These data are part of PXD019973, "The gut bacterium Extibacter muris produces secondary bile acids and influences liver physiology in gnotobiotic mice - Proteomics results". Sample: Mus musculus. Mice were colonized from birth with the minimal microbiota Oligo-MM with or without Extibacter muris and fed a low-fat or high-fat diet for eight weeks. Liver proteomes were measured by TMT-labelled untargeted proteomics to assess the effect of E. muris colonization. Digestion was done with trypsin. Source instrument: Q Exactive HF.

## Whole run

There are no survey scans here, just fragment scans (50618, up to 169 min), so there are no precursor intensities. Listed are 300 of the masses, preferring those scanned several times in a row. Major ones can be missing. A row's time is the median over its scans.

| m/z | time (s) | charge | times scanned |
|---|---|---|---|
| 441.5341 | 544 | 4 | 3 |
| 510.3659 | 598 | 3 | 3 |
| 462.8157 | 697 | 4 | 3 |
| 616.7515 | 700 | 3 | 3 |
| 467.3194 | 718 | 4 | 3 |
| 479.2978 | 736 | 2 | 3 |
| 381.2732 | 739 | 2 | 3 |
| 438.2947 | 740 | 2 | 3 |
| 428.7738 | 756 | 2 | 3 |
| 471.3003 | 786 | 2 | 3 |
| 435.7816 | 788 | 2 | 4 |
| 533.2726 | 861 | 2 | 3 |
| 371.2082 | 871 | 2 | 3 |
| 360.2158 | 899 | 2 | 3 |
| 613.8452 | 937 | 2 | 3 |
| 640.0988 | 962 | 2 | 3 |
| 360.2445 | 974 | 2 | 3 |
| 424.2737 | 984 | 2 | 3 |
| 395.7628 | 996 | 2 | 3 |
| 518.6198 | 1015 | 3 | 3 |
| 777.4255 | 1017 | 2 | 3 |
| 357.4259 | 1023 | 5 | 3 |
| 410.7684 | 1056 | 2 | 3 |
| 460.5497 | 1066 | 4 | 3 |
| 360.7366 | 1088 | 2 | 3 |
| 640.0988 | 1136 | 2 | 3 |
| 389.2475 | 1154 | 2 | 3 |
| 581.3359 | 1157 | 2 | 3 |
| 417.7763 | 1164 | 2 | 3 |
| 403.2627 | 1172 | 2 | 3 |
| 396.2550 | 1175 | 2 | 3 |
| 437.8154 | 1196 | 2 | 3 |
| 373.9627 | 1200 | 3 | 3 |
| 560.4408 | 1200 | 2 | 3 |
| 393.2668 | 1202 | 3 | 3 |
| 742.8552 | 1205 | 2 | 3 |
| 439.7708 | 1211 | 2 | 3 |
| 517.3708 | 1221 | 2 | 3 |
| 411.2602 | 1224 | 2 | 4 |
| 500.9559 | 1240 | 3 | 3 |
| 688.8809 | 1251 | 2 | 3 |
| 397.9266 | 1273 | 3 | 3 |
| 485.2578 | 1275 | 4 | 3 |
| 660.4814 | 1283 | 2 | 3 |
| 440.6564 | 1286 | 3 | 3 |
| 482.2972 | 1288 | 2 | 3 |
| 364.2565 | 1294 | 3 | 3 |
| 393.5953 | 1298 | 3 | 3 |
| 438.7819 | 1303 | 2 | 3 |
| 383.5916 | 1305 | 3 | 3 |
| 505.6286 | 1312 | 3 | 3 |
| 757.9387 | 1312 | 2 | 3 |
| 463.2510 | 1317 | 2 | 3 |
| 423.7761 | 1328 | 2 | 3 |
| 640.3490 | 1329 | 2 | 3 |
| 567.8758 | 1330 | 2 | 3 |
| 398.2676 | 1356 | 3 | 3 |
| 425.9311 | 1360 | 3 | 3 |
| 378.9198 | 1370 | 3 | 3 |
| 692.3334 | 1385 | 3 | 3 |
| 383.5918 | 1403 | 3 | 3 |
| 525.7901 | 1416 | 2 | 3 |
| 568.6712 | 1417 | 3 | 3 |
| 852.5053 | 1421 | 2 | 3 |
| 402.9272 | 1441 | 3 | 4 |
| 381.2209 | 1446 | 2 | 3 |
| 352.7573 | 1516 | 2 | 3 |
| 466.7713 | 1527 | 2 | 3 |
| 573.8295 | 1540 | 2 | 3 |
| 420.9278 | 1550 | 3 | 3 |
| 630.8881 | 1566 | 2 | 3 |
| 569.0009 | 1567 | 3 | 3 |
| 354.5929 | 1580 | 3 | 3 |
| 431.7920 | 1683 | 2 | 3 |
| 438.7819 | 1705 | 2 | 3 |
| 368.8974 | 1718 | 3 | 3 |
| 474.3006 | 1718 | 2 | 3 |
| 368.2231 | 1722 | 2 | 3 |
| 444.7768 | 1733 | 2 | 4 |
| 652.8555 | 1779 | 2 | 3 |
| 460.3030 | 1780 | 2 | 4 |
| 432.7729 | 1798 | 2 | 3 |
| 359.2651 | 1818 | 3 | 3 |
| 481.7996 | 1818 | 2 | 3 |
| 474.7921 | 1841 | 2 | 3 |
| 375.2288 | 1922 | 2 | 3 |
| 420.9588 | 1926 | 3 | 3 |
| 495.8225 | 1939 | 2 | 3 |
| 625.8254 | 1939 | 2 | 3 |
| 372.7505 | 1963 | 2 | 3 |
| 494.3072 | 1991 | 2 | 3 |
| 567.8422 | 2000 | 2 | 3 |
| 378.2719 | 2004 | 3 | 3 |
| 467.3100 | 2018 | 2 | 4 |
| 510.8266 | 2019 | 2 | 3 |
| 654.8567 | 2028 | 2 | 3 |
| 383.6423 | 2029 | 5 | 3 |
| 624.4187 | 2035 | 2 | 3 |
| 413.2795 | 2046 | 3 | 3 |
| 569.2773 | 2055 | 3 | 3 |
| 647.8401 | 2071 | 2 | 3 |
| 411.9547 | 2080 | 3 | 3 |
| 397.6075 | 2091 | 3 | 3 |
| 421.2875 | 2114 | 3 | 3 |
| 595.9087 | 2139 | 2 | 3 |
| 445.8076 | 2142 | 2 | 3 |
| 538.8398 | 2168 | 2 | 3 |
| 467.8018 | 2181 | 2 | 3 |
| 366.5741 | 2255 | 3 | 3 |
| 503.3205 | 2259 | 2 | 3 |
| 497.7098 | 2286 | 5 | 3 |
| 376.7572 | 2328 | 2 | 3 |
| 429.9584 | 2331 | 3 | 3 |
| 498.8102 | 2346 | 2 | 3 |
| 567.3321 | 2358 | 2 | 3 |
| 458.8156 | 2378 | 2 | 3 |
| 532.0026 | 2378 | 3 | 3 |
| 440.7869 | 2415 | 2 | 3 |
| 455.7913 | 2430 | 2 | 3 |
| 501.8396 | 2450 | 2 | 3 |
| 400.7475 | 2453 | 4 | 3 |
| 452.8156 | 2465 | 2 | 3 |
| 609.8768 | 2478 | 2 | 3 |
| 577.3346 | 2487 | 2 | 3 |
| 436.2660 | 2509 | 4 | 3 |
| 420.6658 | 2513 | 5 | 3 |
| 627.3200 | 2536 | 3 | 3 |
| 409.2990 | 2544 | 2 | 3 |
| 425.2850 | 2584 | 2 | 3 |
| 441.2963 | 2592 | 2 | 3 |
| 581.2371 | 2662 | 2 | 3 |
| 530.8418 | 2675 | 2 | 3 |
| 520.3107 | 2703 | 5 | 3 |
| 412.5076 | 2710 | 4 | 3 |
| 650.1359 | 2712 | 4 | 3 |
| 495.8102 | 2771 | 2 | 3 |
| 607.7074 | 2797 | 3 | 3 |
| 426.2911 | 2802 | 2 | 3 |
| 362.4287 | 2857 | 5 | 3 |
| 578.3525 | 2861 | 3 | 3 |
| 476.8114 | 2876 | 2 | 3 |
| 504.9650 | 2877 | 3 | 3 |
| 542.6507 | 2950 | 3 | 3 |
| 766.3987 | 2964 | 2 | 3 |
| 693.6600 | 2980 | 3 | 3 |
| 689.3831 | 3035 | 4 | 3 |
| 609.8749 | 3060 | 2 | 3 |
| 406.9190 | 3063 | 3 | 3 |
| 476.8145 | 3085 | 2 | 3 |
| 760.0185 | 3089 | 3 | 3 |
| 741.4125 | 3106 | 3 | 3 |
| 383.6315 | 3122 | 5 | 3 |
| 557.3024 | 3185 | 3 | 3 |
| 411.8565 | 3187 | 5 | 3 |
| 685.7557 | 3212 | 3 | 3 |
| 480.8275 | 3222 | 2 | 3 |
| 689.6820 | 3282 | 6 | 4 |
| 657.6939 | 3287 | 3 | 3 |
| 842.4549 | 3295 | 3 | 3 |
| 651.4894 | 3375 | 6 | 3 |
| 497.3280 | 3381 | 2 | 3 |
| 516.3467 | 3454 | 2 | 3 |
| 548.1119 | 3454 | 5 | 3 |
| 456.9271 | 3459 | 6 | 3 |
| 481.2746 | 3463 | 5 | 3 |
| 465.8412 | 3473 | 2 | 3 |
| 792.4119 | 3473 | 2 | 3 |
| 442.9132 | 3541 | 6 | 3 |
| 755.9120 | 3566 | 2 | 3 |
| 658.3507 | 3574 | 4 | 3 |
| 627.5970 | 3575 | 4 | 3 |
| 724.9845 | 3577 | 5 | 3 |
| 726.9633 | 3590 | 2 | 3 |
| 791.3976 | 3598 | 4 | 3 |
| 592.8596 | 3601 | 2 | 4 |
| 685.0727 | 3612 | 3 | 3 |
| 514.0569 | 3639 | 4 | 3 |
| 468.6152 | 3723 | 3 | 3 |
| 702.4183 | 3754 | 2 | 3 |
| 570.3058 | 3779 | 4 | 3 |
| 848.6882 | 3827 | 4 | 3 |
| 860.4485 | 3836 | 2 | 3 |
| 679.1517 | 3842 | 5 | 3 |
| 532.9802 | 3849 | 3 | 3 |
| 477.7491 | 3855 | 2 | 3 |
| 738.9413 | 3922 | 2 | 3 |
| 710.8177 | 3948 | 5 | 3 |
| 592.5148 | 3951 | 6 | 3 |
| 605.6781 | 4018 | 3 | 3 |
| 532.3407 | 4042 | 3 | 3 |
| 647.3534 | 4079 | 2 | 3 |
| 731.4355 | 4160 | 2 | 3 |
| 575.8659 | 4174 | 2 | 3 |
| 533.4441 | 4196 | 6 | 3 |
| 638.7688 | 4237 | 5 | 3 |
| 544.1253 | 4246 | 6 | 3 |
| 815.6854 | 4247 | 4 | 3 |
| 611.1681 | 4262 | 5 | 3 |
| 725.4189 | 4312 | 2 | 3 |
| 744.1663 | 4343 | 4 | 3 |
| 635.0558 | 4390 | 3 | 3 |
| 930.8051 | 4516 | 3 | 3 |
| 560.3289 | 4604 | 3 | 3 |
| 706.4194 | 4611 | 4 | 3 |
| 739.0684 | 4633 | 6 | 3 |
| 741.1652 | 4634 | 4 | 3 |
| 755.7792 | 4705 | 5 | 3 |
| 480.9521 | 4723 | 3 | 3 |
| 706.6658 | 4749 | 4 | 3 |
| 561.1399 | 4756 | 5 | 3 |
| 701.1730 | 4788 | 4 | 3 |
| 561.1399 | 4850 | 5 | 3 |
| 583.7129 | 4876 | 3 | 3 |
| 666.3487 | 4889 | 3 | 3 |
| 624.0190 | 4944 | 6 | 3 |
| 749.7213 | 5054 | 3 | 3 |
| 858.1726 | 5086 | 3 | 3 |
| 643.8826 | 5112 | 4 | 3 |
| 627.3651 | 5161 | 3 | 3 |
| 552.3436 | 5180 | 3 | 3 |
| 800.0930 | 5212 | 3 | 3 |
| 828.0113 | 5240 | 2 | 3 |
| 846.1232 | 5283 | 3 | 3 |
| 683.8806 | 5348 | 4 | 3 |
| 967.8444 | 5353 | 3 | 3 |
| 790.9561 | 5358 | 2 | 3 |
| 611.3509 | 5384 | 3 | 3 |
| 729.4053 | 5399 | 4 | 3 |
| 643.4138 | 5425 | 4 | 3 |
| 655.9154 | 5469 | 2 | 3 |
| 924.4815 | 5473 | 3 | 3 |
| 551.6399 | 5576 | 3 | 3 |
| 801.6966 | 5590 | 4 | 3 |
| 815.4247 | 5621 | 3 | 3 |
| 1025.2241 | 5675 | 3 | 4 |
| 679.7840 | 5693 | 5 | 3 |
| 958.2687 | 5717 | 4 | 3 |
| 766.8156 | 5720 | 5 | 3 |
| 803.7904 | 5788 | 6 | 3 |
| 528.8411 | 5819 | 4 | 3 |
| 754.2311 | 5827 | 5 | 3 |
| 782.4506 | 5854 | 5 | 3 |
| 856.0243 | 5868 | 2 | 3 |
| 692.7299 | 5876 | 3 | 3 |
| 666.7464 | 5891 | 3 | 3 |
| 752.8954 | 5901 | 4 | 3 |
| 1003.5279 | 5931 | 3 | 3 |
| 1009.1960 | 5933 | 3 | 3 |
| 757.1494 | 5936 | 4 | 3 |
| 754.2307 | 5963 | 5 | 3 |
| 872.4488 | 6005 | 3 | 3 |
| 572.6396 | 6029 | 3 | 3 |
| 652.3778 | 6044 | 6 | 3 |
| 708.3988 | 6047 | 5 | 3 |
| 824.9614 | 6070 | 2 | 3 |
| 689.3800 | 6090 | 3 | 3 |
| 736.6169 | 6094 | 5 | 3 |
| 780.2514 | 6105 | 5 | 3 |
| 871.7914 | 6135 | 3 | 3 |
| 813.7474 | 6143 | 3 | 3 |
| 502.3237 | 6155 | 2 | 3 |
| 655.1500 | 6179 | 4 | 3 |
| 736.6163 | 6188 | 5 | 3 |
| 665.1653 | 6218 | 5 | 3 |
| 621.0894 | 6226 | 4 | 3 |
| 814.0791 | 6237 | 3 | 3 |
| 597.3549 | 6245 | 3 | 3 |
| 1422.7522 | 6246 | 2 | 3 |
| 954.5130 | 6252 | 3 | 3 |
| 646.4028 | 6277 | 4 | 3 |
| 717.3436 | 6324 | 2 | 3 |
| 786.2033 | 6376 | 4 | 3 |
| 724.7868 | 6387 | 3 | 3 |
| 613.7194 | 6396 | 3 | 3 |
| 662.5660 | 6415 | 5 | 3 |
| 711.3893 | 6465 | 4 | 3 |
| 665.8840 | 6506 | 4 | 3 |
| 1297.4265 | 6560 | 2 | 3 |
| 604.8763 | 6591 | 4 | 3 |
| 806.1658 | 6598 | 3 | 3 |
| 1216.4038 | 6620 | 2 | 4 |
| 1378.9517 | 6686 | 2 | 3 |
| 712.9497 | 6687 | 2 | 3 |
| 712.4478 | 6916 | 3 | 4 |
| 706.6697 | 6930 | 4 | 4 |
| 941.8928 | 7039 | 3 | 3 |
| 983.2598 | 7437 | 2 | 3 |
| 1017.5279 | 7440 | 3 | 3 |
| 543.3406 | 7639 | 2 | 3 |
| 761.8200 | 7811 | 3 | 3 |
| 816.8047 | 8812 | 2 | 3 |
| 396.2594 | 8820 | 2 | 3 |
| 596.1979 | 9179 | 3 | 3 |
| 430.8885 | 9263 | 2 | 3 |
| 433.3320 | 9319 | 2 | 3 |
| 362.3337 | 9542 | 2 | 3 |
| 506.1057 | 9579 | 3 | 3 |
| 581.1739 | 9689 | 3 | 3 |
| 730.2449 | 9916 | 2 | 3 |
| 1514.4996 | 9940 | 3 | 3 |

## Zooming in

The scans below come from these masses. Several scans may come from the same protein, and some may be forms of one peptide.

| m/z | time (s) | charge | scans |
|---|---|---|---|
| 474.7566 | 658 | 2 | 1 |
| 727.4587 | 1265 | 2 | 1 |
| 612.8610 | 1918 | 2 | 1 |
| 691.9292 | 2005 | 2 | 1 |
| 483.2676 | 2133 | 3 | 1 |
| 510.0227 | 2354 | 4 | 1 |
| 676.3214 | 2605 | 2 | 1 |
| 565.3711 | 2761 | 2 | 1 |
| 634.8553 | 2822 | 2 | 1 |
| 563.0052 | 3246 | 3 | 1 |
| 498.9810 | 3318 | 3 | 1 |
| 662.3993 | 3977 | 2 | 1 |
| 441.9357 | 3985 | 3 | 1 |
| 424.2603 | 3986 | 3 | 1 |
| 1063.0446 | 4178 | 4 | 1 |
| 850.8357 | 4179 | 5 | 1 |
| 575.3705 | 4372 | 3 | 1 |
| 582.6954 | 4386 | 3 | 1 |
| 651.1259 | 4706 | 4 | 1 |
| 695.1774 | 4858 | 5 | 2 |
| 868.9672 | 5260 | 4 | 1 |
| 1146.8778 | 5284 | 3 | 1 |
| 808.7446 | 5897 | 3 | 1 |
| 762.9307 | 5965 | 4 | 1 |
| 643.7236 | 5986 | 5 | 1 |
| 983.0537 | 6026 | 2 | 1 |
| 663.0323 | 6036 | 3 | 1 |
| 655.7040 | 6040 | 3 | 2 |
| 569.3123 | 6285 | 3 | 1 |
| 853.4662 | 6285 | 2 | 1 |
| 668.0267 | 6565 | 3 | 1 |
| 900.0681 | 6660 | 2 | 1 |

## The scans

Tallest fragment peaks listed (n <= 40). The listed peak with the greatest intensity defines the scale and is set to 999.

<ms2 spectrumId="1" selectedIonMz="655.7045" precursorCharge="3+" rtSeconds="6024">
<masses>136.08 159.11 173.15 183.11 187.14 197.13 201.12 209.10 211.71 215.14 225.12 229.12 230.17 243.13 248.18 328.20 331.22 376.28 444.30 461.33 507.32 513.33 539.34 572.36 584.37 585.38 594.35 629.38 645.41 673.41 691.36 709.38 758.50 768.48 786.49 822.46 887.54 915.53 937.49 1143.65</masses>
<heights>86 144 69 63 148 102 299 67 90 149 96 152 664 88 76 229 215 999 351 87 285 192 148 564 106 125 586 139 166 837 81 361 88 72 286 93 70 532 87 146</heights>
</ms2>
Candidate sequences:
1. (tmt)-TLQTLEIDLDSMK(tmt) [99%]
From: Keratin, type I cytoskeletal 18 (Krt18, P05784) (or a close relative)
Assigned peaks: y1 = 376.28, b4 = 673.41, cleaved tag = 230.17, y3 = 594.35, b3 = 572.36, b6 = 915.53, y4 = 709.38, b2 = 444.30, ID-CO internal = 201.12, b5 = 786.49, y2 = 507.32, b1 = 331.22, a4 = 645.41, ID internal = 229.12, TL internal = 215.14, TL-CO internal = 187.14, b8 = 1143.65, TL-H2O internal = 197.13, LE-H2O internal = 225.12, y5 = 822.46, LE internal = 243.13, a5 = 758.50, y6 = 937.49, y4-H2O = 691.36, b5-H2O = 768.48, a6 = 887.54

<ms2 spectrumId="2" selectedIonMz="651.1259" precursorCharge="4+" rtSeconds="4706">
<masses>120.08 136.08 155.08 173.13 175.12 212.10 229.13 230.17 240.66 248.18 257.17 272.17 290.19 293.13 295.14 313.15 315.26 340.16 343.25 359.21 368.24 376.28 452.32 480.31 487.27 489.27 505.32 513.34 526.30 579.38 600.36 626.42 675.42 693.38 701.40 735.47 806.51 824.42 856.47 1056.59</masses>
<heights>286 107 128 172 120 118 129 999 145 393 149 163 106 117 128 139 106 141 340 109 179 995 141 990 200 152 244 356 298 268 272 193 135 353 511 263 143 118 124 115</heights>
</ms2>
Candidate sequences:
1. (tmt)-LHVVGAPGGQSLSLSLDDLHK(tmt) [99%]
From: Sulfite oxidase, mitochondrial (Suox, Q8R086)
Assigned peaks: cleaved tag = 230.17, y1 = 376.28, b2 = 480.31, y2 = 513.34, b1 = 343.25, b3 = 579.38, b5 = 735.47, y3 = 626.42, b5++ = 368.24, y2++ = 257.17, b2++ = 240.66, b6 = 806.51, PGGQ internal = 340.16, a2 = 452.32, PG internal = 155.08, y5 = 856.47, PGG internal = 212.10, y7 = 1056.59, b3++ = 290.19, a1 = 315.26

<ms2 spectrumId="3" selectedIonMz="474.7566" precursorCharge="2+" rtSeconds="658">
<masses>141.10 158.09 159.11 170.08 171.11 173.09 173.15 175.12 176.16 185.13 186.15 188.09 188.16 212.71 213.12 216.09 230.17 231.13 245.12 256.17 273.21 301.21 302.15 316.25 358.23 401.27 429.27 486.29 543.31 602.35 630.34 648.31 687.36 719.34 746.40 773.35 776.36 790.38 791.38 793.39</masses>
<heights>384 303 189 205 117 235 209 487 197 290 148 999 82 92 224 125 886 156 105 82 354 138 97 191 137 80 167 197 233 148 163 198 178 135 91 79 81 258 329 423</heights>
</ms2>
Candidate sequences:
1. (tmt)-AGAGGSGSR [99%]
From: Keratin, type I cytoskeletal 18 (Krt18, P05784) (or a close relative)
Assigned peaks: cleaved tag = 230.17, y1 = 175.12, a1 = 273.21, y1-NH3 = 158.09, b5 = 543.31, y8 = 648.31, b4 = 486.29, b7 = 687.36, b3 = 429.27, b6 = 630.34, a6 = 602.35, b1 = 301.21, b2 = 358.23, y2-NH3 = 245.12, y3-NH3 = 302.15, a3 = 401.27

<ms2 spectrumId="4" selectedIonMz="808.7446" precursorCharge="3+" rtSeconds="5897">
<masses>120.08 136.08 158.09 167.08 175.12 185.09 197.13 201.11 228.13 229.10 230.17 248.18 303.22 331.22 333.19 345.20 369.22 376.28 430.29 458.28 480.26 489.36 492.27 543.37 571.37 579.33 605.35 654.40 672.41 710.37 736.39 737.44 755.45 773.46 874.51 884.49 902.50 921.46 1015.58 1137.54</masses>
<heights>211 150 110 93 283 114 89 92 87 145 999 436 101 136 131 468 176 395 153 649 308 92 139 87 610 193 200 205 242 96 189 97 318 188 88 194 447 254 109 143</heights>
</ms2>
Candidate sequences:
1. (tmt)-DIITTELNSATDNPMVFASR [99%]
From: Histidine ammonia-lyase (Hal, P35492)
Assigned peaks: cleaved tag = 230.17, b2 = 458.28, b3 = 571.37, b1 = 345.20, b6 = 902.50, b5-H2O = 755.45, y4 = 480.26, y1 = 175.12, y8 = 921.46, b4 = 672.41, immonium F = 120.08, b4-H2O = 654.40, b6-H2O = 884.49, y5 = 579.33, b5 = 773.46, a2 = 430.29, PM internal = 229.10, y10 = 1137.54, y3 = 333.19, y1-NH3 = 158.09, b7 = 1015.58, y6 = 710.37, PM-CO internal = 201.11, a6 = 874.51, a3 = 543.37, LN internal = 228.13

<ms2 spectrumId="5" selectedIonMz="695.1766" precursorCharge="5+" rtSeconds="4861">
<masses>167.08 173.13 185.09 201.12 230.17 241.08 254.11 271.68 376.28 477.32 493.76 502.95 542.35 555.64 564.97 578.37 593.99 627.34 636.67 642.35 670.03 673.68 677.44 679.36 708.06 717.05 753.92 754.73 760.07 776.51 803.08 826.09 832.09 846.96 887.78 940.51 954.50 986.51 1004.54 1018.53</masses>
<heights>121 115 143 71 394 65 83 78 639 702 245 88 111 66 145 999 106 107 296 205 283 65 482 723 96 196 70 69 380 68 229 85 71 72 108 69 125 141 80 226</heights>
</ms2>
Candidate sequences:
1. (tmt)-NREELDK(tmt)YWSQQIEESTTVVTTK(tmt) [99%]
From: Keratin, type I cytoskeletal 18 (Krt18, P05784) (or a close relative)
Assigned peaks: y3 = 578.37, b12+++ = 679.36, y2 = 477.32, y1 = 376.28, y4 = 677.44, cleaved tag = 230.17, b14+++ = 760.07, b11+++ = 636.67, b6++ = 493.76, b15+++ = 803.08, b12++ = 1018.53, b13+++ = 717.05, b9+++ = 564.97, b6 = 986.51, b11++ = 954.50, TV-CO internal = 173.13, b10+++ = 593.99, b8+++ = 502.95, b9++ = 846.96, TV internal = 201.12, b16+++ = 832.09, b8++ = 753.92, y5 = 776.51

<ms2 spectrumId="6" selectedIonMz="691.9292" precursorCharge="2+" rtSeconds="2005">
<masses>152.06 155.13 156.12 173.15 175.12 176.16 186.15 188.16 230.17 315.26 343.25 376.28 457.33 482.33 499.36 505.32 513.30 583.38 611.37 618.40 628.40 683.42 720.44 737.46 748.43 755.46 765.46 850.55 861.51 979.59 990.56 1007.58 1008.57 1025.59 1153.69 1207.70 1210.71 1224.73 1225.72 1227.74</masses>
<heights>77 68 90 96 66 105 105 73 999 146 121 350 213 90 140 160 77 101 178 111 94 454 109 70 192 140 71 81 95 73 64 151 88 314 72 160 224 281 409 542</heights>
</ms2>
Candidate sequences:
1. (tmt)-IREHLEK(tmt) [99%]
From: Keratin, type I cytoskeletal 18 (Krt18, P05784) (or a close relative)
Assigned peaks: cleaved tag = 230.17, p-NH3++ = 683.42, y1 = 376.28, b4-NH3 = 748.43, b3-NH3 = 611.37, y2 = 505.32, b6 = 1007.58, a1 = 315.26, y4 = 755.46, b2 = 499.36, b1 = 343.25, y3 = 618.40, b5-NH3 = 861.51, b3 = 628.40, b2-NH3 = 482.33, a6 = 979.59, b4 = 765.46, a4 = 737.46, b6-NH3 = 990.56

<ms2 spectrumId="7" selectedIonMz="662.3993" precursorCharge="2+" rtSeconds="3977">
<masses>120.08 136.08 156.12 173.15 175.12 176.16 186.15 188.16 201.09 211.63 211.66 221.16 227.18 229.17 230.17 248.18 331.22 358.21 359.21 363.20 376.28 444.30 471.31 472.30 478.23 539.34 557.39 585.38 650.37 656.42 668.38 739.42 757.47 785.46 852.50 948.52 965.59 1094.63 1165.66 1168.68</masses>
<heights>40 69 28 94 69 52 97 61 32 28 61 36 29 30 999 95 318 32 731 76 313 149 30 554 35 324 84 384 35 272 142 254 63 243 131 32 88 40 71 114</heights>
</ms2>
Candidate sequences:
1. (tmt)-ELLAEYK(tmt) [99%]
From: Sulfite oxidase, mitochondrial (Suox, Q8R086)
Assigned peaks: cleaved tag = 230.17, b1 = 359.21, b2 = 472.30, b3 = 585.38, y2 = 539.34, a1 = 331.22, y1 = 376.28, b4 = 656.42, y4 = 739.42, b5 = 785.46, a2 = 444.30, y3 = 668.38, y5 = 852.50, y6 = 965.59, a3 = 557.39, immonium Y = 136.08, a5 = 757.47, y3-H2O = 650.37, AE internal = 201.09, b6 = 948.52, LL internal = 227.18

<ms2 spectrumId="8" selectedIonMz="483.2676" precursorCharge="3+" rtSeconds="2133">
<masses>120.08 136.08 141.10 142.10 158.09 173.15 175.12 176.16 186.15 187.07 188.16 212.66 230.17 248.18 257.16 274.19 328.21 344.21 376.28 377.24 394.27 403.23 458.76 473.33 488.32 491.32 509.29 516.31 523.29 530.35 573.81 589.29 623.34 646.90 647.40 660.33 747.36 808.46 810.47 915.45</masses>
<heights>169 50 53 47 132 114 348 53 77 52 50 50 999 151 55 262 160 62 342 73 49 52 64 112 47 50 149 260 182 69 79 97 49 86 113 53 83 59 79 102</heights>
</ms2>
Candidate sequences:
1. (tmt)-FRPASAGEEVR [99%]
From: Torsin-1A-interacting protein 1 (Tor1aip1, Q921T2)
Assigned peaks: cleaved tag = 230.17, y1 = 175.12, y2 = 274.19, b2-NH3 = 516.31, b8++ = 523.29, immonium F = 120.08, y1-NH3 = 158.09, y9 = 915.45, y5 = 589.29, y7 = 747.36, b1 = 377.24, b7++ = 458.76, y2-NH3 = 257.16, y6 = 660.33, y3 = 403.23

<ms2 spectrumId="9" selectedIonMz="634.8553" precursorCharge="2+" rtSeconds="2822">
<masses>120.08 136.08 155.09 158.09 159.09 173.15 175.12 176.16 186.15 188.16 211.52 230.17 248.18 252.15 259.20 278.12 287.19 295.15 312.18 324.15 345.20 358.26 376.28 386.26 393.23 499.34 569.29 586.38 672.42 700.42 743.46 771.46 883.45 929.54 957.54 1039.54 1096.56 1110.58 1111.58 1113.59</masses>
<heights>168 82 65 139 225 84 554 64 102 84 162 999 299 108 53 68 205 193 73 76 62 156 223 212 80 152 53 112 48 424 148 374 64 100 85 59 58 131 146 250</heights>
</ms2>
Candidate sequences:
1. (tmt)-GVLSNAWHR [99%]
From: Sulfite oxidase, mitochondrial (Suox, Q8R086)
Assigned peaks: cleaved tag = 230.17, y1 = 175.12, b5 = 700.42, b6 = 771.46, immonium W = 159.09, b2 = 386.26, b1 = 287.19, y2-NH3 = 295.15, a2 = 358.26, b3 = 499.34, a6 = 743.46, y1-NH3 = 158.09, b4 = 586.38, a7 = 929.54, b7 = 957.54, WH internal = 324.15, y2 = 312.18, y7 = 883.45, a1 = 259.20, y4 = 569.29, a5 = 672.42

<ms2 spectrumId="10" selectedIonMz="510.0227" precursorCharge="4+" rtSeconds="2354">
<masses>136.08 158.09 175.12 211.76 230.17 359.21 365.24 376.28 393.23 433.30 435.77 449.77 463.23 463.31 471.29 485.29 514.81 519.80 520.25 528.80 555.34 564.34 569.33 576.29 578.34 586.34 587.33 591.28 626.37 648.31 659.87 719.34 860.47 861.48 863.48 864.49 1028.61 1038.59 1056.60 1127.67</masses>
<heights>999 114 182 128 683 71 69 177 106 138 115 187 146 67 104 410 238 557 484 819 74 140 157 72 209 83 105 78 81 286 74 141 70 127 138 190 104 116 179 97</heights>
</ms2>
Candidate sequences:
1. (tmt)-VRPASSAASVYAGAGGSGSR [99%]
From: Keratin, type I cytoskeletal 18 (Krt18, P05784) (or a close relative)
Assigned peaks: immonium Y = 136.08, b9++ = 528.80, cleaved tag = 230.17, b9-H2O++ = 519.80, y6 = 520.25, b8++ = 485.29, y8 = 648.31, b10++ = 578.34, b7++ = 449.77, y1 = 175.12, b9 = 1056.60, b10-H2O++ = 569.33, y5 = 463.23, y9 = 719.34, b9-H2O = 1038.59, y1-NH3 = 158.09, a9 = 1028.61, y7 = 591.28, b11++ = 659.87

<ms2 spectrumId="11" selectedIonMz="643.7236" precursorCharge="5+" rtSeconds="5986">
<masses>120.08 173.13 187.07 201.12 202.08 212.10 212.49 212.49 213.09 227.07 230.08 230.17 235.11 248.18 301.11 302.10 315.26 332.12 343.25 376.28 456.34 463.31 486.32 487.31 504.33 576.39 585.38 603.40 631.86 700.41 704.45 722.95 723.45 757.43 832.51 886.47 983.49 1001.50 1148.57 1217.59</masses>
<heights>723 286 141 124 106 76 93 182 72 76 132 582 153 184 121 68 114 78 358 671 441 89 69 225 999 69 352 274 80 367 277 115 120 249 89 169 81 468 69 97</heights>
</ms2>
Candidate sequences:
1. (tmt)-LLEDGEDFSLNDALDSSNSMQTVQK(tmt) [99%]
From: Keratin, type I cytoskeletal 18 (Krt18, P05784) (or a close relative)
Assigned peaks: y2 = 504.33, immonium F = 120.08, y1 = 376.28, cleaved tag = 230.17, b7 = 1001.50, b2 = 456.34, b4 = 700.41, b1 = 343.25, b3 = 585.38, SL-CO internal = 173.13, y4 = 704.45, y3 = 603.40, b5 = 757.43, y2-NH3 = 487.31, b6 = 886.47, FS internal = 235.11, GE internal = 187.07, ND internal = 230.08, SL internal = 201.12, NDA internal = 301.11, a1 = 315.26, SN internal = 202.08, b9-H2O = 1217.59, y5 = 832.51, b7-H2O = 983.49, b8 = 1148.57, y2-H2O = 486.32, EDG internal = 302.10

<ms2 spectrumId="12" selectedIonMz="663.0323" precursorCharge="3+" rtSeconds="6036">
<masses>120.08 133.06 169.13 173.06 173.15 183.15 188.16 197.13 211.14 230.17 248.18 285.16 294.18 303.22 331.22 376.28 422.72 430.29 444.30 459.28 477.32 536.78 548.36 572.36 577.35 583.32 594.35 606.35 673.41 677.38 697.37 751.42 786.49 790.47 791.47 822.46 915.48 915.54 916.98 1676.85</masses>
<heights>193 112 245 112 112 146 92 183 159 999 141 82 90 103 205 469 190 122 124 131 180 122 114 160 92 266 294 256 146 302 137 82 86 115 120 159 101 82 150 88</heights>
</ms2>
Relative to scan 1, the neutral mass is about 21.98 Da heavier. The peaks in common include scan 1's b1, b2, b3, b4, b5, b6, y1 and y3.
Candidate sequences:
1. (tmt)-TLQTLEIDLDSMK(tmt), carrying a sodium ion in place of a proton (+21.982 Da) at an undetermined site [90%]
From: Keratin, type I cytoskeletal 18 (Krt18, P05784) (or a close relative)
Assigned peaks: cleaved tag = 230.17, y1 = 376.28, y3 = 594.35, b1 = 331.22, y5++ = 422.72, b3 = 572.36, b4 = 673.41, b2 = 444.30, y7++ = 536.78, a1 = 303.22, b5 = 786.49, b6 = 915.54

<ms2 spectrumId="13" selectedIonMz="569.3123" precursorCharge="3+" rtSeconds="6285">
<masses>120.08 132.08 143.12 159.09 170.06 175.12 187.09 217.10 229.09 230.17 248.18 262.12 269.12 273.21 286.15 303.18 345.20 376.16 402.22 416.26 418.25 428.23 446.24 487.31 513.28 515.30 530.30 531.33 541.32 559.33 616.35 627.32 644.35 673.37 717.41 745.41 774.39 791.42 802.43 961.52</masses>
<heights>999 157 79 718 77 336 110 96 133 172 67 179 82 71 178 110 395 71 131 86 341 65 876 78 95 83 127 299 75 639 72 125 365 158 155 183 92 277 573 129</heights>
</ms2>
Candidate sequences:
1. (tmt)-DTLWGLFNNLQR [99%]
From: Mitochondrial antiviral-signaling protein (Mavs, Q8VCF0)
Assigned peaks: immonium F = 120.08, b2 = 446.24, immonium W = 159.09, b3 = 559.33, b5 = 802.43, b1 = 345.20, y5 = 644.35, a2 = 418.25, y1 = 175.12, a3 = 531.33, y6 = 791.42, b4 = 745.41, FN internal = 262.12, y2-NH3 = 286.15, cleaved tag = 230.17, a4 = 717.41, NN internal = 229.09, y8 = 961.52, y4 = 530.30, y5-NH3 = 627.32, y2 = 303.18, y4-NH3 = 513.28, y6-NH3 = 774.39, y3 = 416.26, b3-H2O = 541.32, FNN internal = 376.16, b2-H2O = 428.23

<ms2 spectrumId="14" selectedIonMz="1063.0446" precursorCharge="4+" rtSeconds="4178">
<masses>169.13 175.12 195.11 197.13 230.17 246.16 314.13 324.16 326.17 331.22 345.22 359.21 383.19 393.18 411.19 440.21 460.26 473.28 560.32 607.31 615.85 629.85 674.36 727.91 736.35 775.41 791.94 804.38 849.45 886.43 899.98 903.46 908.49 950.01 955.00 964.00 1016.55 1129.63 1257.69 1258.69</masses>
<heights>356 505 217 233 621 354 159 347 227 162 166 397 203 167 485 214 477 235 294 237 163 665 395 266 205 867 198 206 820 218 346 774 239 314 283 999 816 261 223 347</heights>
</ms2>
Candidate sequences:
1. (tmt)-ETPSC(cam)PK(tmt)PVQDTQPPESPVENSEQLLQTNSGAVAR [99%]
From: Mitochondrial antiviral-signaling protein (Mavs, Q8VCF0)
Assigned peaks: b13++ = 964.00, y8 = 775.41, b11++ = 849.45, y10 = 1016.55, y9 = 903.46, b7++ = 629.85, cleaved tag = 230.17, y1 = 175.12, PPES internal = 411.19, b2 = 460.26, b1 = 359.21, y7 = 674.36, PV-CO internal = 169.13, y2 = 246.16, PPE internal = 324.16, b7 = 1258.69, b12++ = 899.98, y6 = 560.32, b13-H2O++ = 955.00, b9++ = 727.91, y11 = 1129.63, PPESPV internal = 607.31, y5 = 473.28, PV internal = 197.13, PVE internal = 326.17, y12 = 1257.69, y9-NH3 = 886.43, PP internal = 195.11, PVQD internal = 440.21, b5 = 804.38, b10++ = 791.94, y3 = 345.22, a1 = 331.22, PES internal = 314.13

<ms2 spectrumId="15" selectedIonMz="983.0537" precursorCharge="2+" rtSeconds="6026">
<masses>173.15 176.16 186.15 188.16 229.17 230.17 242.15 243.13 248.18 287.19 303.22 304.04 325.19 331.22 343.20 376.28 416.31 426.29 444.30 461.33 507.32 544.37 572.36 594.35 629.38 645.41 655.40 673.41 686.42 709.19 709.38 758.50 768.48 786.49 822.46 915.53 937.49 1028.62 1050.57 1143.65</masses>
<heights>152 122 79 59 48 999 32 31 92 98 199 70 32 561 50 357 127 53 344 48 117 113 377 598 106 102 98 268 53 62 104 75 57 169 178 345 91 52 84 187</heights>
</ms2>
The same neutral mass as scan 1, at another charge and at about the same time. Shared peaks include scan 1's b6, b8, y1, y2, y3, y4, y5 and y6.
Candidate sequences:
1. (tmt)-TLQTLEIDLDSMK(tmt) [99%]
From: Keratin, type I cytoskeletal 18 (Krt18, P05784) (or a close relative)
Assigned peaks: cleaved tag = 230.17, y3 = 594.35, b1 = 331.22, b3 = 572.36, y1 = 376.28, b6 = 915.53, b2 = 444.30, b4 = 673.41, a1 = 303.22, b8 = 1143.65, y5 = 822.46, b5 = 786.49, a2 = 416.31, y2 = 507.32, a3 = 544.37, y4 = 709.38, a4 = 645.41, b4-H2O = 655.40, y6 = 937.49, y7 = 1050.57, a5 = 758.50, b5-H2O = 768.48, b2-H2O = 426.29, b7 = 1028.62, LQT internal = 343.20, LQT-H2O internal = 325.19, LQ internal = 242.15, LE internal = 243.13

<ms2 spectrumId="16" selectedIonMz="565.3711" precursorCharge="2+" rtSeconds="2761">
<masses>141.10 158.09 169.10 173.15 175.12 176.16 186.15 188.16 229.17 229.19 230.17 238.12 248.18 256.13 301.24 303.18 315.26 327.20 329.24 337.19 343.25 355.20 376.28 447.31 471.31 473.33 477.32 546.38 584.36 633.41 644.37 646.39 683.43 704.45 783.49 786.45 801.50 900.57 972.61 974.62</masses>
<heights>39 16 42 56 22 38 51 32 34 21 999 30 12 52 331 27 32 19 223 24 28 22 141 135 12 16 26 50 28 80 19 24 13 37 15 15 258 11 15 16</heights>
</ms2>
Candidate sequences:
1. (tmt)-VPASVAK(tmt) [99%]
From: Mitochondrial antiviral-signaling protein (Mavs, Q8VCF0)
Assigned peaks: cleaved tag = 230.17, a1 = 301.24, y6 = 801.50, b1 = 329.24, y1 = 376.28, y2 = 447.31, y4 = 633.41, PAS internal = 256.13, y3 = 546.38, PA internal = 169.10, PA-CO internal = 141.10, y5 = 704.45, PAS-H2O internal = 238.12, b4 = 584.36, PASV internal = 355.20, y6-H2O = 783.49, b5 = 683.43

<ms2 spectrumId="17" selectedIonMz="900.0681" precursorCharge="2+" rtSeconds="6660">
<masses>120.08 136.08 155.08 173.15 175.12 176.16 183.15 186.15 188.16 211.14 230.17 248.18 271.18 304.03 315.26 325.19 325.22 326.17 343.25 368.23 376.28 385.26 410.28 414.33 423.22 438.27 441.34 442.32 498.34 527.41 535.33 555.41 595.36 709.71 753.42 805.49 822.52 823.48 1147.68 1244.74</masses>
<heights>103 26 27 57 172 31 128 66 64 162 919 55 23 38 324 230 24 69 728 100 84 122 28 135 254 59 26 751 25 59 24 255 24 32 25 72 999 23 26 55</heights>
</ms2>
Candidate sequences:
1. (tmt)-LVLPPLDPLNLPLR [99%]
From: Superkiller complex protein 2 (Skic2, Q6NZR5)
Assigned peaks: y7 = 822.52, cleaved tag = 230.17, b2 = 442.32, b1 = 343.25, a1 = 315.26, b3 = 555.41, PPLD internal = 423.22, PLN internal = 325.19, y1 = 175.12, LP internal = 211.14, a2 = 414.33, LP-CO internal = 183.15, y3 = 385.26, y3-NH3 = 368.23, y7-NH3 = 805.49, PLD internal = 326.17, PLNL internal = 438.27, a3 = 527.41, y11 = 1244.74, y10 = 1147.68, y4 = 498.34, PLNLP internal = 535.33, y5-NH3 = 595.36, y2-NH3 = 271.18

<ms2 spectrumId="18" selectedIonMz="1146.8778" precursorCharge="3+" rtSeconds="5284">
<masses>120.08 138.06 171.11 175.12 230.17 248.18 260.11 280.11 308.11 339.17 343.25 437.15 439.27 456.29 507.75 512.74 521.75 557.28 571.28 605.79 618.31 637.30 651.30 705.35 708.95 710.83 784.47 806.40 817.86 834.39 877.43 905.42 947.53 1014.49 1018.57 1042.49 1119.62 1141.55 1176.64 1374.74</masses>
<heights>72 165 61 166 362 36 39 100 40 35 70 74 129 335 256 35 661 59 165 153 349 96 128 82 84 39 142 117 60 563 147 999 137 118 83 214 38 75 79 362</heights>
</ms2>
Candidate sequences:
1. (tmt)-LC(cam)DSEAHVC(cam)FEGLDSDPTGTAYGASIPLAR [99%]
From: Sulfite oxidase, mitochondrial (Suox, Q8R086)
Assigned peaks: b6 = 905.42, b7++ = 521.75, b5 = 834.39, cleaved tag = 230.17, y14 = 1374.74, b3 = 618.31, y4 = 456.29, b7 = 1042.49, y1 = 175.12, b8++ = 571.28, a6 = 877.43, y8 = 784.47, y9 = 947.53, y4-NH3 = 439.27, b9++ = 651.30, a7 = 1014.49, a5 = 806.40, C(cam)F-CO internal = 280.11, y10 = 1018.57, b4 = 705.35, y12 = 1176.64, b8 = 1141.55, C(cam)FE internal = 437.15, immonium F = 120.08, b1 = 343.25, GL internal = 171.11, b12++ = 817.86, C(cam)F internal = 308.11, VC(cam) internal = 260.11, y11 = 1119.62, b7-H2O++ = 512.74

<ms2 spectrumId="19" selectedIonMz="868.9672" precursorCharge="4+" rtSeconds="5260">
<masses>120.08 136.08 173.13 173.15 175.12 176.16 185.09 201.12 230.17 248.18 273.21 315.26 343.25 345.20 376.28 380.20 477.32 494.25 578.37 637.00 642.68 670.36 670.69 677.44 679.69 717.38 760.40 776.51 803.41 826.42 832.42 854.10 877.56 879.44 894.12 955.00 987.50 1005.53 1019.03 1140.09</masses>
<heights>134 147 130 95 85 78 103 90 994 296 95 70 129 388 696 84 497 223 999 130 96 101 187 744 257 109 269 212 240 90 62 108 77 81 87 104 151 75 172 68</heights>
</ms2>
Relative to scan 5, this peptide measures about 0.99 Da heavier. Recurring here: that scan's y1, y2, y3, y4 and y5. Shifted by that mass, divided by the ion's charge: scan 5's b6 to 987.50, b6++ to 494.25, b11++ to 955.00, b11+++ to 637.00, b12++ to 1019.03.
Candidate sequences:
1. (tmt)-N(deam)REELDK(tmt)YWSQQIEESTTVVTTK(tmt) [99%]
From: Keratin, type I cytoskeletal 18 (Krt18, P05784) (or a close relative)
Assigned peaks: y3 = 578.37, cleaved tag = 230.17, y4 = 677.44, y1 = 376.28, y2 = 477.32, b1 = 345.20, b14+++ = 760.40, b12+++ = 679.69, b15+++ = 803.41, b6++ = 494.25, y5 = 776.51, b12++ = 1019.03, b6 = 987.50, immonium Y = 136.08, b11+++ = 637.00, TV-CO internal = 173.13, b13+++ = 717.38, b11++ = 955.00, TV internal = 201.12, b4++ = 380.20, y6 = 877.56, b14++ = 1140.09, b16+++ = 832.42

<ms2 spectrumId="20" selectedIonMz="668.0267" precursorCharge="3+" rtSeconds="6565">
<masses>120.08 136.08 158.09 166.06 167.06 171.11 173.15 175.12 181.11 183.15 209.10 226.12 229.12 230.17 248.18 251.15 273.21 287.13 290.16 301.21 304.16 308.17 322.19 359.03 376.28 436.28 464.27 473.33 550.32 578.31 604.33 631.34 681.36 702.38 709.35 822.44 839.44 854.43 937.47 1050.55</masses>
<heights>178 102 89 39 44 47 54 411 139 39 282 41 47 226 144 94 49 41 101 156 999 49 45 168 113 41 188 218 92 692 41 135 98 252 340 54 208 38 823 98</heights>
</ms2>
Candidate sequences:
1. (tmt)-AYNMLDIIHAVIDER [99%]
From: Propionyl-CoA carboxylase beta chain, mitochondrial (Pccb, Q99MN9)
Assigned peaks: y2 = 304.16, b6 = 937.47, b3 = 578.31, y1 = 175.12, b4 = 709.35, HA internal = 209.10, y6 = 702.38, cleaved tag = 230.17, y7 = 839.44, b2 = 464.27, b1 = 301.21, HA-CO internal = 181.11, y5 = 631.34, immonium Y = 136.08, b7 = 1050.55, a4 = 681.36, IH internal = 251.15, a3 = 550.32, y1-NH3 = 158.09, b5 = 822.44, a1 = 273.21, HAV internal = 308.17, AV internal = 171.11, LD internal = 229.12, IHA internal = 322.19, a2 = 436.28, y2-NH3 = 287.13

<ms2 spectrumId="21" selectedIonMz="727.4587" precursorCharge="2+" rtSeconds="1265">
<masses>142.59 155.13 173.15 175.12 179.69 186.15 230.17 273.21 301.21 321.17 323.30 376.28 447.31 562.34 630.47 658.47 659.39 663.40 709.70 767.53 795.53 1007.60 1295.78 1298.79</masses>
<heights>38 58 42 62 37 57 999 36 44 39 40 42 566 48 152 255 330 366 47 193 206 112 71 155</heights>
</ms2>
Candidate sequences:
1. (tmt)-AK(tmt)HPDAK(tmt) [99%]
From: Transcription factor A, mitochondrial (Tfam, P40630)
Assigned peaks: cleaved tag = 230.17, y2 = 447.31, y4 = 659.39, b2 = 658.47, b3 = 795.53, a3 = 767.53, a2 = 630.47, b5 = 1007.60, y3 = 562.34, b1 = 301.21, y1 = 376.28, a1 = 273.21

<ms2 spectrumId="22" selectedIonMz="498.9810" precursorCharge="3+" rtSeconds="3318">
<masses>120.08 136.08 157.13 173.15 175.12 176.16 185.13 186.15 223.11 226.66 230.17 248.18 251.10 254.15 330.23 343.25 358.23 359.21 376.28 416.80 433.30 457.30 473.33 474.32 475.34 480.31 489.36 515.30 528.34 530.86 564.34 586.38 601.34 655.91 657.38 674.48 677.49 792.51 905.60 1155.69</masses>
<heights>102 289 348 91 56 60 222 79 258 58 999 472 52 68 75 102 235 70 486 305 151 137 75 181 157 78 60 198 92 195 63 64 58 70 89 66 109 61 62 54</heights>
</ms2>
Candidate sequences:
1. LASYLDK(tmt)VK(tmt) [99%]
From: Keratin, type I cytoskeletal 18 (Krt18, P05784) (or a close relative)
Assigned peaks: cleaved tag = 230.17, y1 = 376.28, a2 = 157.13, y3++ = 416.80, immonium Y = 136.08, b2 = 185.13, y5++ = 530.86, y4++ = 474.32, y2 = 475.34, y7++ = 655.91, b3-H2O = 254.15, LDK(tmt) internal = 586.38

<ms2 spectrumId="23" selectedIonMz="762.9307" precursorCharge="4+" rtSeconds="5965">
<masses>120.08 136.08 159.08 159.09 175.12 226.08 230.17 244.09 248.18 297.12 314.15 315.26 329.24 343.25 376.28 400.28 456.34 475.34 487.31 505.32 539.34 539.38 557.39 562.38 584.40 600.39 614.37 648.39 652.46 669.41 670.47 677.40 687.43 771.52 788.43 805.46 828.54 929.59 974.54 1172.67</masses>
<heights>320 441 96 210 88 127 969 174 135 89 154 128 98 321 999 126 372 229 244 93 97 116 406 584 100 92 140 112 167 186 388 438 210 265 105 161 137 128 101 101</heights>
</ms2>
Candidate sequences:
1. (tmt)-IITITGTQDQIQNAQYLLQN(deam)SVK(tmt) [99%]
From: Heterogeneous nuclear ribonucleoprotein K (Hnrnpk, P61979)
Assigned peaks: y1 = 376.28, cleaved tag = 230.17, y3 = 562.38, immonium Y = 136.08, y4 = 677.40, b3 = 557.39, b4 = 670.47, b2 = 456.34, b1 = 343.25, b5 = 771.52, y2 = 475.34, QD internal = 244.09, b4-H2O = 652.46, y5 = 805.46, QNA internal = 314.15, b6 = 828.54, b7 = 929.59, a1 = 315.26, b3-H2O = 539.38, y5-NH3 = 788.43, b9 = 1172.67, TG internal = 159.08

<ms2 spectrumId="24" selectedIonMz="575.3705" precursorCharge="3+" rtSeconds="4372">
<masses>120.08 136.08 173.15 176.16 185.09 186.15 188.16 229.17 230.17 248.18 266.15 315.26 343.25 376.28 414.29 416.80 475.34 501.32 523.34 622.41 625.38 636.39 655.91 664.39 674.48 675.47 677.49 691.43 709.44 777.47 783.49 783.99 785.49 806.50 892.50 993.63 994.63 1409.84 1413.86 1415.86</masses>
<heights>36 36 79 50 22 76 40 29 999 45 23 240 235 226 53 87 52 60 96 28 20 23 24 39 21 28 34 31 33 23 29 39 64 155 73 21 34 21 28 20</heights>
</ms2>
Relative to scan 22, this peptide measures about 229.17 Da heavier. The peaks in common include scan 22's y1, y2, y3++ and y7++. Moved by the same mass: scan 22's b2 to 414.29.
Candidate sequences:
1. (tmt)-LASYLDK(tmt)VK(tmt) [99%]
From: Keratin, type I cytoskeletal 18 (Krt18, P05784) (or a close relative)
Assigned peaks: cleaved tag = 230.17, a1 = 315.26, b1 = 343.25, y1 = 376.28, y3++ = 416.80, b6 = 892.50, b3 = 501.32, b2 = 414.29, y2 = 475.34, b4 = 664.39, immonium Y = 136.08, y8++ = 691.43, y7++ = 655.91, b5 = 777.47, a4 = 636.39, b7++ = 625.38

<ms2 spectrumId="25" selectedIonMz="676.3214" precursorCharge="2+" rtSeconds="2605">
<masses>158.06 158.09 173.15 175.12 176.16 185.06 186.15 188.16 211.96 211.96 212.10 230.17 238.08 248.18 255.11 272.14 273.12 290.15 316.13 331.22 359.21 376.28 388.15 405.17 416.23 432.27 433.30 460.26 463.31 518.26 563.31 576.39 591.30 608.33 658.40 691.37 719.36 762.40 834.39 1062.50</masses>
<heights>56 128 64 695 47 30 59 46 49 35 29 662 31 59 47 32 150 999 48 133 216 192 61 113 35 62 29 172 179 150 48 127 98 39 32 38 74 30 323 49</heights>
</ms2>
Candidate sequences:
1. (tmt)-ETMQDLN(deam)DR [99%]
From: Keratin, type I cytoskeletal 18 (Krt18, P05784) (or a close relative)
Assigned peaks: y2 = 290.15, y1 = 175.12, cleaved tag = 230.17, b5 = 834.39, b1 = 359.21, b2 = 460.26, y2-NH3 = 273.12, y4 = 518.26, a1 = 331.22, y1-NH3 = 158.09, y3 = 405.17, b3 = 591.30, b4 = 719.36, a2 = 432.27, y3-NH3 = 388.15, b7 = 1062.50, a3 = 563.31, a4 = 691.37, y2-H2O = 272.14

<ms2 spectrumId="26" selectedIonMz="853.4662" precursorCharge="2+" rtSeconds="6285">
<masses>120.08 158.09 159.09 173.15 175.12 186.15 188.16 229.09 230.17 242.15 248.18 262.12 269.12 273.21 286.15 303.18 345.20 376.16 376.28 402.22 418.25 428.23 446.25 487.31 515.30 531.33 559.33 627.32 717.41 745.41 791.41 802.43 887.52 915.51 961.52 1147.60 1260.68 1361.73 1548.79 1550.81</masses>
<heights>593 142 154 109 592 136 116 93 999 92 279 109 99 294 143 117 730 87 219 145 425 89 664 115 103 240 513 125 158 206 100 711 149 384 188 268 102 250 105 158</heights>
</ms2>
Same neutral mass as scan 13, at another charge and at about the same time. The peaks in common include that scan's b2, b3, b4, b5, y1, y2, y6 and y8.
Candidate sequences:
1. (tmt)-DTLWGLFNNLQR [99%]
From: Mitochondrial antiviral-signaling protein (Mavs, Q8VCF0)
Assigned peaks: cleaved tag = 230.17, b1 = 345.20, b5 = 802.43, b2 = 446.25, immonium F = 120.08, y1 = 175.12, b3 = 559.33, a2 = 418.25, b6 = 915.51, y9 = 1147.60, y11 = 1361.73, a3 = 531.33, b4 = 745.41, y8 = 961.52, a4 = 717.41, immonium W = 159.09, a6 = 887.52, y2-NH3 = 286.15, y1-NH3 = 158.09, y5-NH3 = 627.32, y2 = 303.18, FN internal = 262.12, y10 = 1260.68, y6 = 791.41, NN internal = 229.09, LQ internal = 242.15, b2-H2O = 428.23, FNN internal = 376.16

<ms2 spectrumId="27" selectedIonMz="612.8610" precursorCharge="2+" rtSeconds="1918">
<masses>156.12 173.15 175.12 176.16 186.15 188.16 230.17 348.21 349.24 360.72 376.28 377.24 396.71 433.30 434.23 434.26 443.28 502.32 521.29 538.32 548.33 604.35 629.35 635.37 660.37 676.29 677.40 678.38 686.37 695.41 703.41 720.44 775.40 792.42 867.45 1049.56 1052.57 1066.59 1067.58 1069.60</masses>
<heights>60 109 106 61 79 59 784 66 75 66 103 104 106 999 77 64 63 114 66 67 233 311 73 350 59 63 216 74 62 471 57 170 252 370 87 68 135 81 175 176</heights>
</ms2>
Candidate sequences:
1. (tmt)-FGSRN(deam)GK(tmt) [99%]
From: Peptidyl-prolyl cis-trans isomerase A (Ppia, P17742)
Assigned peaks: y2 = 433.30, cleaved tag = 230.17, b5 = 792.42, p-NH3++ = 604.35, b5-NH3 = 775.40, y3 = 548.33, b4 = 677.40, b5++ = 396.71, b1 = 377.24, y1 = 376.28, a1 = 349.24, b3 = 521.29, b2 = 434.26, b4-NH3 = 660.37

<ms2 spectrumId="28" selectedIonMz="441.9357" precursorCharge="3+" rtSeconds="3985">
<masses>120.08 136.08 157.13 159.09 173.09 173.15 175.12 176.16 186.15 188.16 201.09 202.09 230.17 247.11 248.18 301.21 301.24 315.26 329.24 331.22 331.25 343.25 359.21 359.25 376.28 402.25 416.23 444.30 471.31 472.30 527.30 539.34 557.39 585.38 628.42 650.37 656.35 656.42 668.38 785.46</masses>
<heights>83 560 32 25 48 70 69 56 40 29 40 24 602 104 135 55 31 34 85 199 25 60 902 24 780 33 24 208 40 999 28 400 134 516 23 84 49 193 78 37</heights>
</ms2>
The same neutral mass as scan 7, at another charge and at about the same time. Shared peaks include that scan's b1, b2, b3, b4, b5, y1, y2 and y3.
Candidate sequences:
1. (tmt)-ELLAEYK(tmt) [99%]
From: Sulfite oxidase, mitochondrial (Suox, Q8R086)
Assigned peaks: b2 = 472.30, b1 = 359.21, y1 = 376.28, cleaved tag = 230.17, immonium Y = 136.08, b3 = 585.38, y2 = 539.34, a2 = 444.30, a1 = 331.22, b4 = 656.42, a3 = 557.39, y3-H2O = 650.37, y3 = 668.38, AE-CO internal = 173.09, AE internal = 201.09, b5 = 785.46, y1-NH3 = 359.25, a4 = 628.42

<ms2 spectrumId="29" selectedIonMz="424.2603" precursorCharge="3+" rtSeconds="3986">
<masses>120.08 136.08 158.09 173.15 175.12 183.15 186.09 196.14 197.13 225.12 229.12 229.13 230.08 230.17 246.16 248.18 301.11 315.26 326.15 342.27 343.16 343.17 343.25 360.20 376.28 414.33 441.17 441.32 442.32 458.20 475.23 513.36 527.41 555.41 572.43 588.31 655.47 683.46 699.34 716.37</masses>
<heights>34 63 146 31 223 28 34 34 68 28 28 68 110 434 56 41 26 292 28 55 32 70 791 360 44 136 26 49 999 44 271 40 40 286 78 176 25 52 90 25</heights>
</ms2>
Candidate sequences:
1. (tmt)-IVLQIDNAR [99%]
From: Keratin, type I cytoskeletal 18 (Krt18, P05784) (or a close relative)
Assigned peaks: b2 = 442.32, b1 = 343.25, cleaved tag = 230.17, y3 = 360.20, a1 = 315.26, b3 = 555.41, y4 = 475.23, y1 = 175.12, y5 = 588.31, y1-NH3 = 158.09, a2 = 414.33, DN internal = 230.08, y6-NH3 = 699.34, y3-NH3 = 343.17, y2-NH3 = 229.13, y2 = 246.16, b4 = 683.46, y4-NH3 = 458.20, a3 = 527.41, NA internal = 186.09, IDN internal = 343.16, ID internal = 229.12, DNA internal = 301.11, a4 = 655.47, y6 = 716.37

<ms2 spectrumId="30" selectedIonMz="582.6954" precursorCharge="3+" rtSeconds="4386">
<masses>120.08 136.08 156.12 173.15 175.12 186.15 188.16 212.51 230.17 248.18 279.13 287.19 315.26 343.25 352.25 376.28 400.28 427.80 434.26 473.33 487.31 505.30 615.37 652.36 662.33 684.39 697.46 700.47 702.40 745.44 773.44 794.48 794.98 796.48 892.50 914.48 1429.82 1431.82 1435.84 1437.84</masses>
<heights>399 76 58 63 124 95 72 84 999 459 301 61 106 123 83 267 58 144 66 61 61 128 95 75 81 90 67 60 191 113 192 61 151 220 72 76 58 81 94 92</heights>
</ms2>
Candidate sequences:
1. (tmt)-LASYLDK(tmt)VK(tmt) with a sodium ion in place of a proton (+21.982 Da) (unlocalised) [40%]
2. something else [60%]
From: Keratin, type I cytoskeletal 18 (Krt18, P05784) (or a close relative), if the peptide is right
Assigned peaks: cleaved tag = 230.17, y1 = 376.28, b1 = 343.25, a1 = 315.26, b6 = 914.48, immonium Y = 136.08, a3 = 473.33

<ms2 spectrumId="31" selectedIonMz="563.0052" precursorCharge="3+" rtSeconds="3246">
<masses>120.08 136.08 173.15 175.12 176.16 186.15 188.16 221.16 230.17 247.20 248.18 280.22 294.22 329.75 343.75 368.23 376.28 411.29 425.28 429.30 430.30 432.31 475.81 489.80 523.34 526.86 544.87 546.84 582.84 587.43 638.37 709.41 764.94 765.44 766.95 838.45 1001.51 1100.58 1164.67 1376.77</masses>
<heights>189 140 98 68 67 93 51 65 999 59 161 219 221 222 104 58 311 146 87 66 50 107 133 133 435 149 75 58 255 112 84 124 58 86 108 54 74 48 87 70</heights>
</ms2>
Candidate sequences:
1. (tmt)-K(tmt)VYEADFK(tmt) [99%]
From: Transcription factor A, mitochondrial (Tfam, P40630)
Assigned peaks: cleaved tag = 230.17, y2 = 523.34, y1 = 376.28, b6++ = 582.84, b1++ = 294.22, immonium F = 120.08, immonium Y = 136.08, b4++ = 489.80, y4 = 709.41, b1 = 587.43, b2++ = 343.75, b3++ = 425.28, b6 = 1164.67, y3 = 638.37, y6 = 1001.51, y5 = 838.45, y7 = 1100.58

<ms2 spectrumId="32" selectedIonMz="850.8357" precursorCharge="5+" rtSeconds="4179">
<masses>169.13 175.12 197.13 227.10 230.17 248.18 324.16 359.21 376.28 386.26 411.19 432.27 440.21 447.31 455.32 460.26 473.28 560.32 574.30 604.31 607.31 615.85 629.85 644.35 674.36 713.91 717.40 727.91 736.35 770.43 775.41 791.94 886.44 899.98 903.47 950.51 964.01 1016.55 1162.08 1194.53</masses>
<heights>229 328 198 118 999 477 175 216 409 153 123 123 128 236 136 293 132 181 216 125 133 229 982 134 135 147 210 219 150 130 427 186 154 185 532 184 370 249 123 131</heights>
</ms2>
Candidate sequences:
1. (tmt)-ETPSC(cam)PK(tmt)PVQDTQPPESPVENSEQLLQTNSGAVAR at M+1 [90%]
From: Mitochondrial antiviral-signaling protein (Mavs, Q8VCF0)
Assigned peaks: cleaved tag = 230.17, b7++ = 629.85, y9 = 903.47, y8 = 775.41, b13++ = 964.01, y1 = 175.12, b2 = 460.26, y10 = 1016.55, PV-CO internal = 169.13, b9++ = 727.91, b1 = 359.21, PV internal = 197.13, b10++ = 791.94, b12++ = 899.98, y6 = 560.32, PPE internal = 324.16, y9-NH3 = 886.44, PK(tmt) internal = 455.32, y7 = 674.36, b4 = 644.35, PPESPV internal = 607.31, y5 = 473.28, PVQD internal = 440.21, PPES internal = 411.19, y22++ = 1162.08, a2 = 432.27, PE internal = 227.10

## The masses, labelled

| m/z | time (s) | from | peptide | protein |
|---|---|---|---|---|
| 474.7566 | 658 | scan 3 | (tmt)-AGAGGSGSR | Krt18 (or a close relative) |
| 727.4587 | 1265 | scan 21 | (tmt)-AK(tmt)HPDAK(tmt) | Tfam |
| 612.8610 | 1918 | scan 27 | (tmt)-FGSRN(deam)GK(tmt) | Ppia |
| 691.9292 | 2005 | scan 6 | (tmt)-IREHLEK(tmt) | Krt18 (or a close relative) |
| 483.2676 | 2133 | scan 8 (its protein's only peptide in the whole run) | (tmt)-FRPASAGEEVR | Tor1aip1 (rests on one peptide) |
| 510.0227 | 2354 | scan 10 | (tmt)-VRPASSAASVYAGAGGSGSR | Krt18 (or a close relative) |
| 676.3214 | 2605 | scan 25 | (tmt)-ETMQDLN(deam)DR | Krt18 (or a close relative) |
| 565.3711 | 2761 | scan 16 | (tmt)-VPASVAK(tmt) | Mavs |
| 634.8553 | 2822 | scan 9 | (tmt)-GVLSNAWHR | Suox |
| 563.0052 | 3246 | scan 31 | (tmt)-K(tmt)VYEADFK(tmt) | Tfam |
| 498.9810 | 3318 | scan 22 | LASYLDK(tmt)VK(tmt) | Krt18 (or a close relative) |
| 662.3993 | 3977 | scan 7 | (tmt)-ELLAEYK(tmt) | Suox |
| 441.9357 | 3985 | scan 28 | (tmt)-ELLAEYK(tmt) | Suox |
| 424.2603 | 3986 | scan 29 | (tmt)-IVLQIDNAR | Krt18 (or a close relative) |
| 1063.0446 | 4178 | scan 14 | (tmt)-ETPSC(cam)PK(tmt)PVQDTQPPESPVENSEQLLQTNSGAVAR | Mavs |
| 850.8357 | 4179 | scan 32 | (tmt)-ETPSC(cam)PK(tmt)PVQDTQPPESPVENSEQLLQTNSGAVAR at M+1 | Mavs |
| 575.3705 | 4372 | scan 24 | (tmt)-LASYLDK(tmt)VK(tmt) | Krt18 (or a close relative) |
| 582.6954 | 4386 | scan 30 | (tmt)-LASYLDK(tmt)VK(tmt) with a sodium ion in place of a proton (+21.982 Da) (unlocalised) (only a guess) | Krt18 (or a close relative), if the peptide is right |
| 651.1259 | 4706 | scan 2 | (tmt)-LHVVGAPGGQSLSLSLDDLHK(tmt) | Suox |
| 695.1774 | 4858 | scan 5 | (tmt)-NREELDK(tmt)YWSQQIEESTTVVTTK(tmt) | Krt18 (or a close relative) |
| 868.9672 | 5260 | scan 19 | (tmt)-N(deam)REELDK(tmt)YWSQQIEESTTVVTTK(tmt) | Krt18 (or a close relative) |
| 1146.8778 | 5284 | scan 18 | (tmt)-LC(cam)DSEAHVC(cam)FEGLDSDPTGTAYGASIPLAR | Suox |
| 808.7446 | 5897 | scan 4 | (tmt)-DIITTELNSATDNPMVFASR | Hal |
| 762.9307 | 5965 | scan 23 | (tmt)-IITITGTQDQIQNAQYLLQN(deam)SVK(tmt) | Hnrnpk |
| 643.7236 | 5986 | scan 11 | (tmt)-LLEDGEDFSLNDALDSSNSMQTVQK(tmt) | Krt18 (or a close relative) |
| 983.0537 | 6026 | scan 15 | (tmt)-TLQTLEIDLDSMK(tmt) | Krt18 (or a close relative) |
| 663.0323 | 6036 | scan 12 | (tmt)-TLQTLEIDLDSMK(tmt) plus a sodium ion in place of a proton (+21.982 Da), site not determined | Krt18 (or a close relative) |
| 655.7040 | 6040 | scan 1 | (tmt)-TLQTLEIDLDSMK(tmt) | Krt18 (or a close relative) |
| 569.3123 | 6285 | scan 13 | (tmt)-DTLWGLFNNLQR | Mavs |
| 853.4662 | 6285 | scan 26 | (tmt)-DTLWGLFNNLQR | Mavs |
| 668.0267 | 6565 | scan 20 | (tmt)-AYNMLDIIHAVIDER | Pccb |
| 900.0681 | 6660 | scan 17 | (tmt)-LVLPPLDPLNLPLR | Skic2 |

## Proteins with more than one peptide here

- Scans 1, 3, 5, 6, 10, 11, 12, 15, 19, 22, 24, 25 and 29: 9 peptides of Keratin, type I cytoskeletal 18 (Krt18, P05784). These scans cover residues 27-46, 74-91, 104-110, 143-151, 256-278, 295-307 and 376-400 of its 423 residues. 2 of the peptides could also come from a close relative. Scan 30 may belong here too.
- Scans 2, 7, 9, 18 and 28: 4 peptides of Sulfite oxidase, mitochondrial (Suox, Q8R086). These scans cover residues 151-157, 233-253, 310-339 and 531-539 of its 546 residues.
- Scans 13, 14, 16, 26 and 32: 3 peptides of Mitochondrial antiviral-signaling protein (Mavs, Q8VCF0). These scans cover residues 53-64, 136-170 and 340-346 of its 503 residues.
- Scans 21 and 31: 2 peptides of Transcription factor A, mitochondrial (Tfam, P40630). These scans cover residues 69-75 and 96-103 of its 243 residues.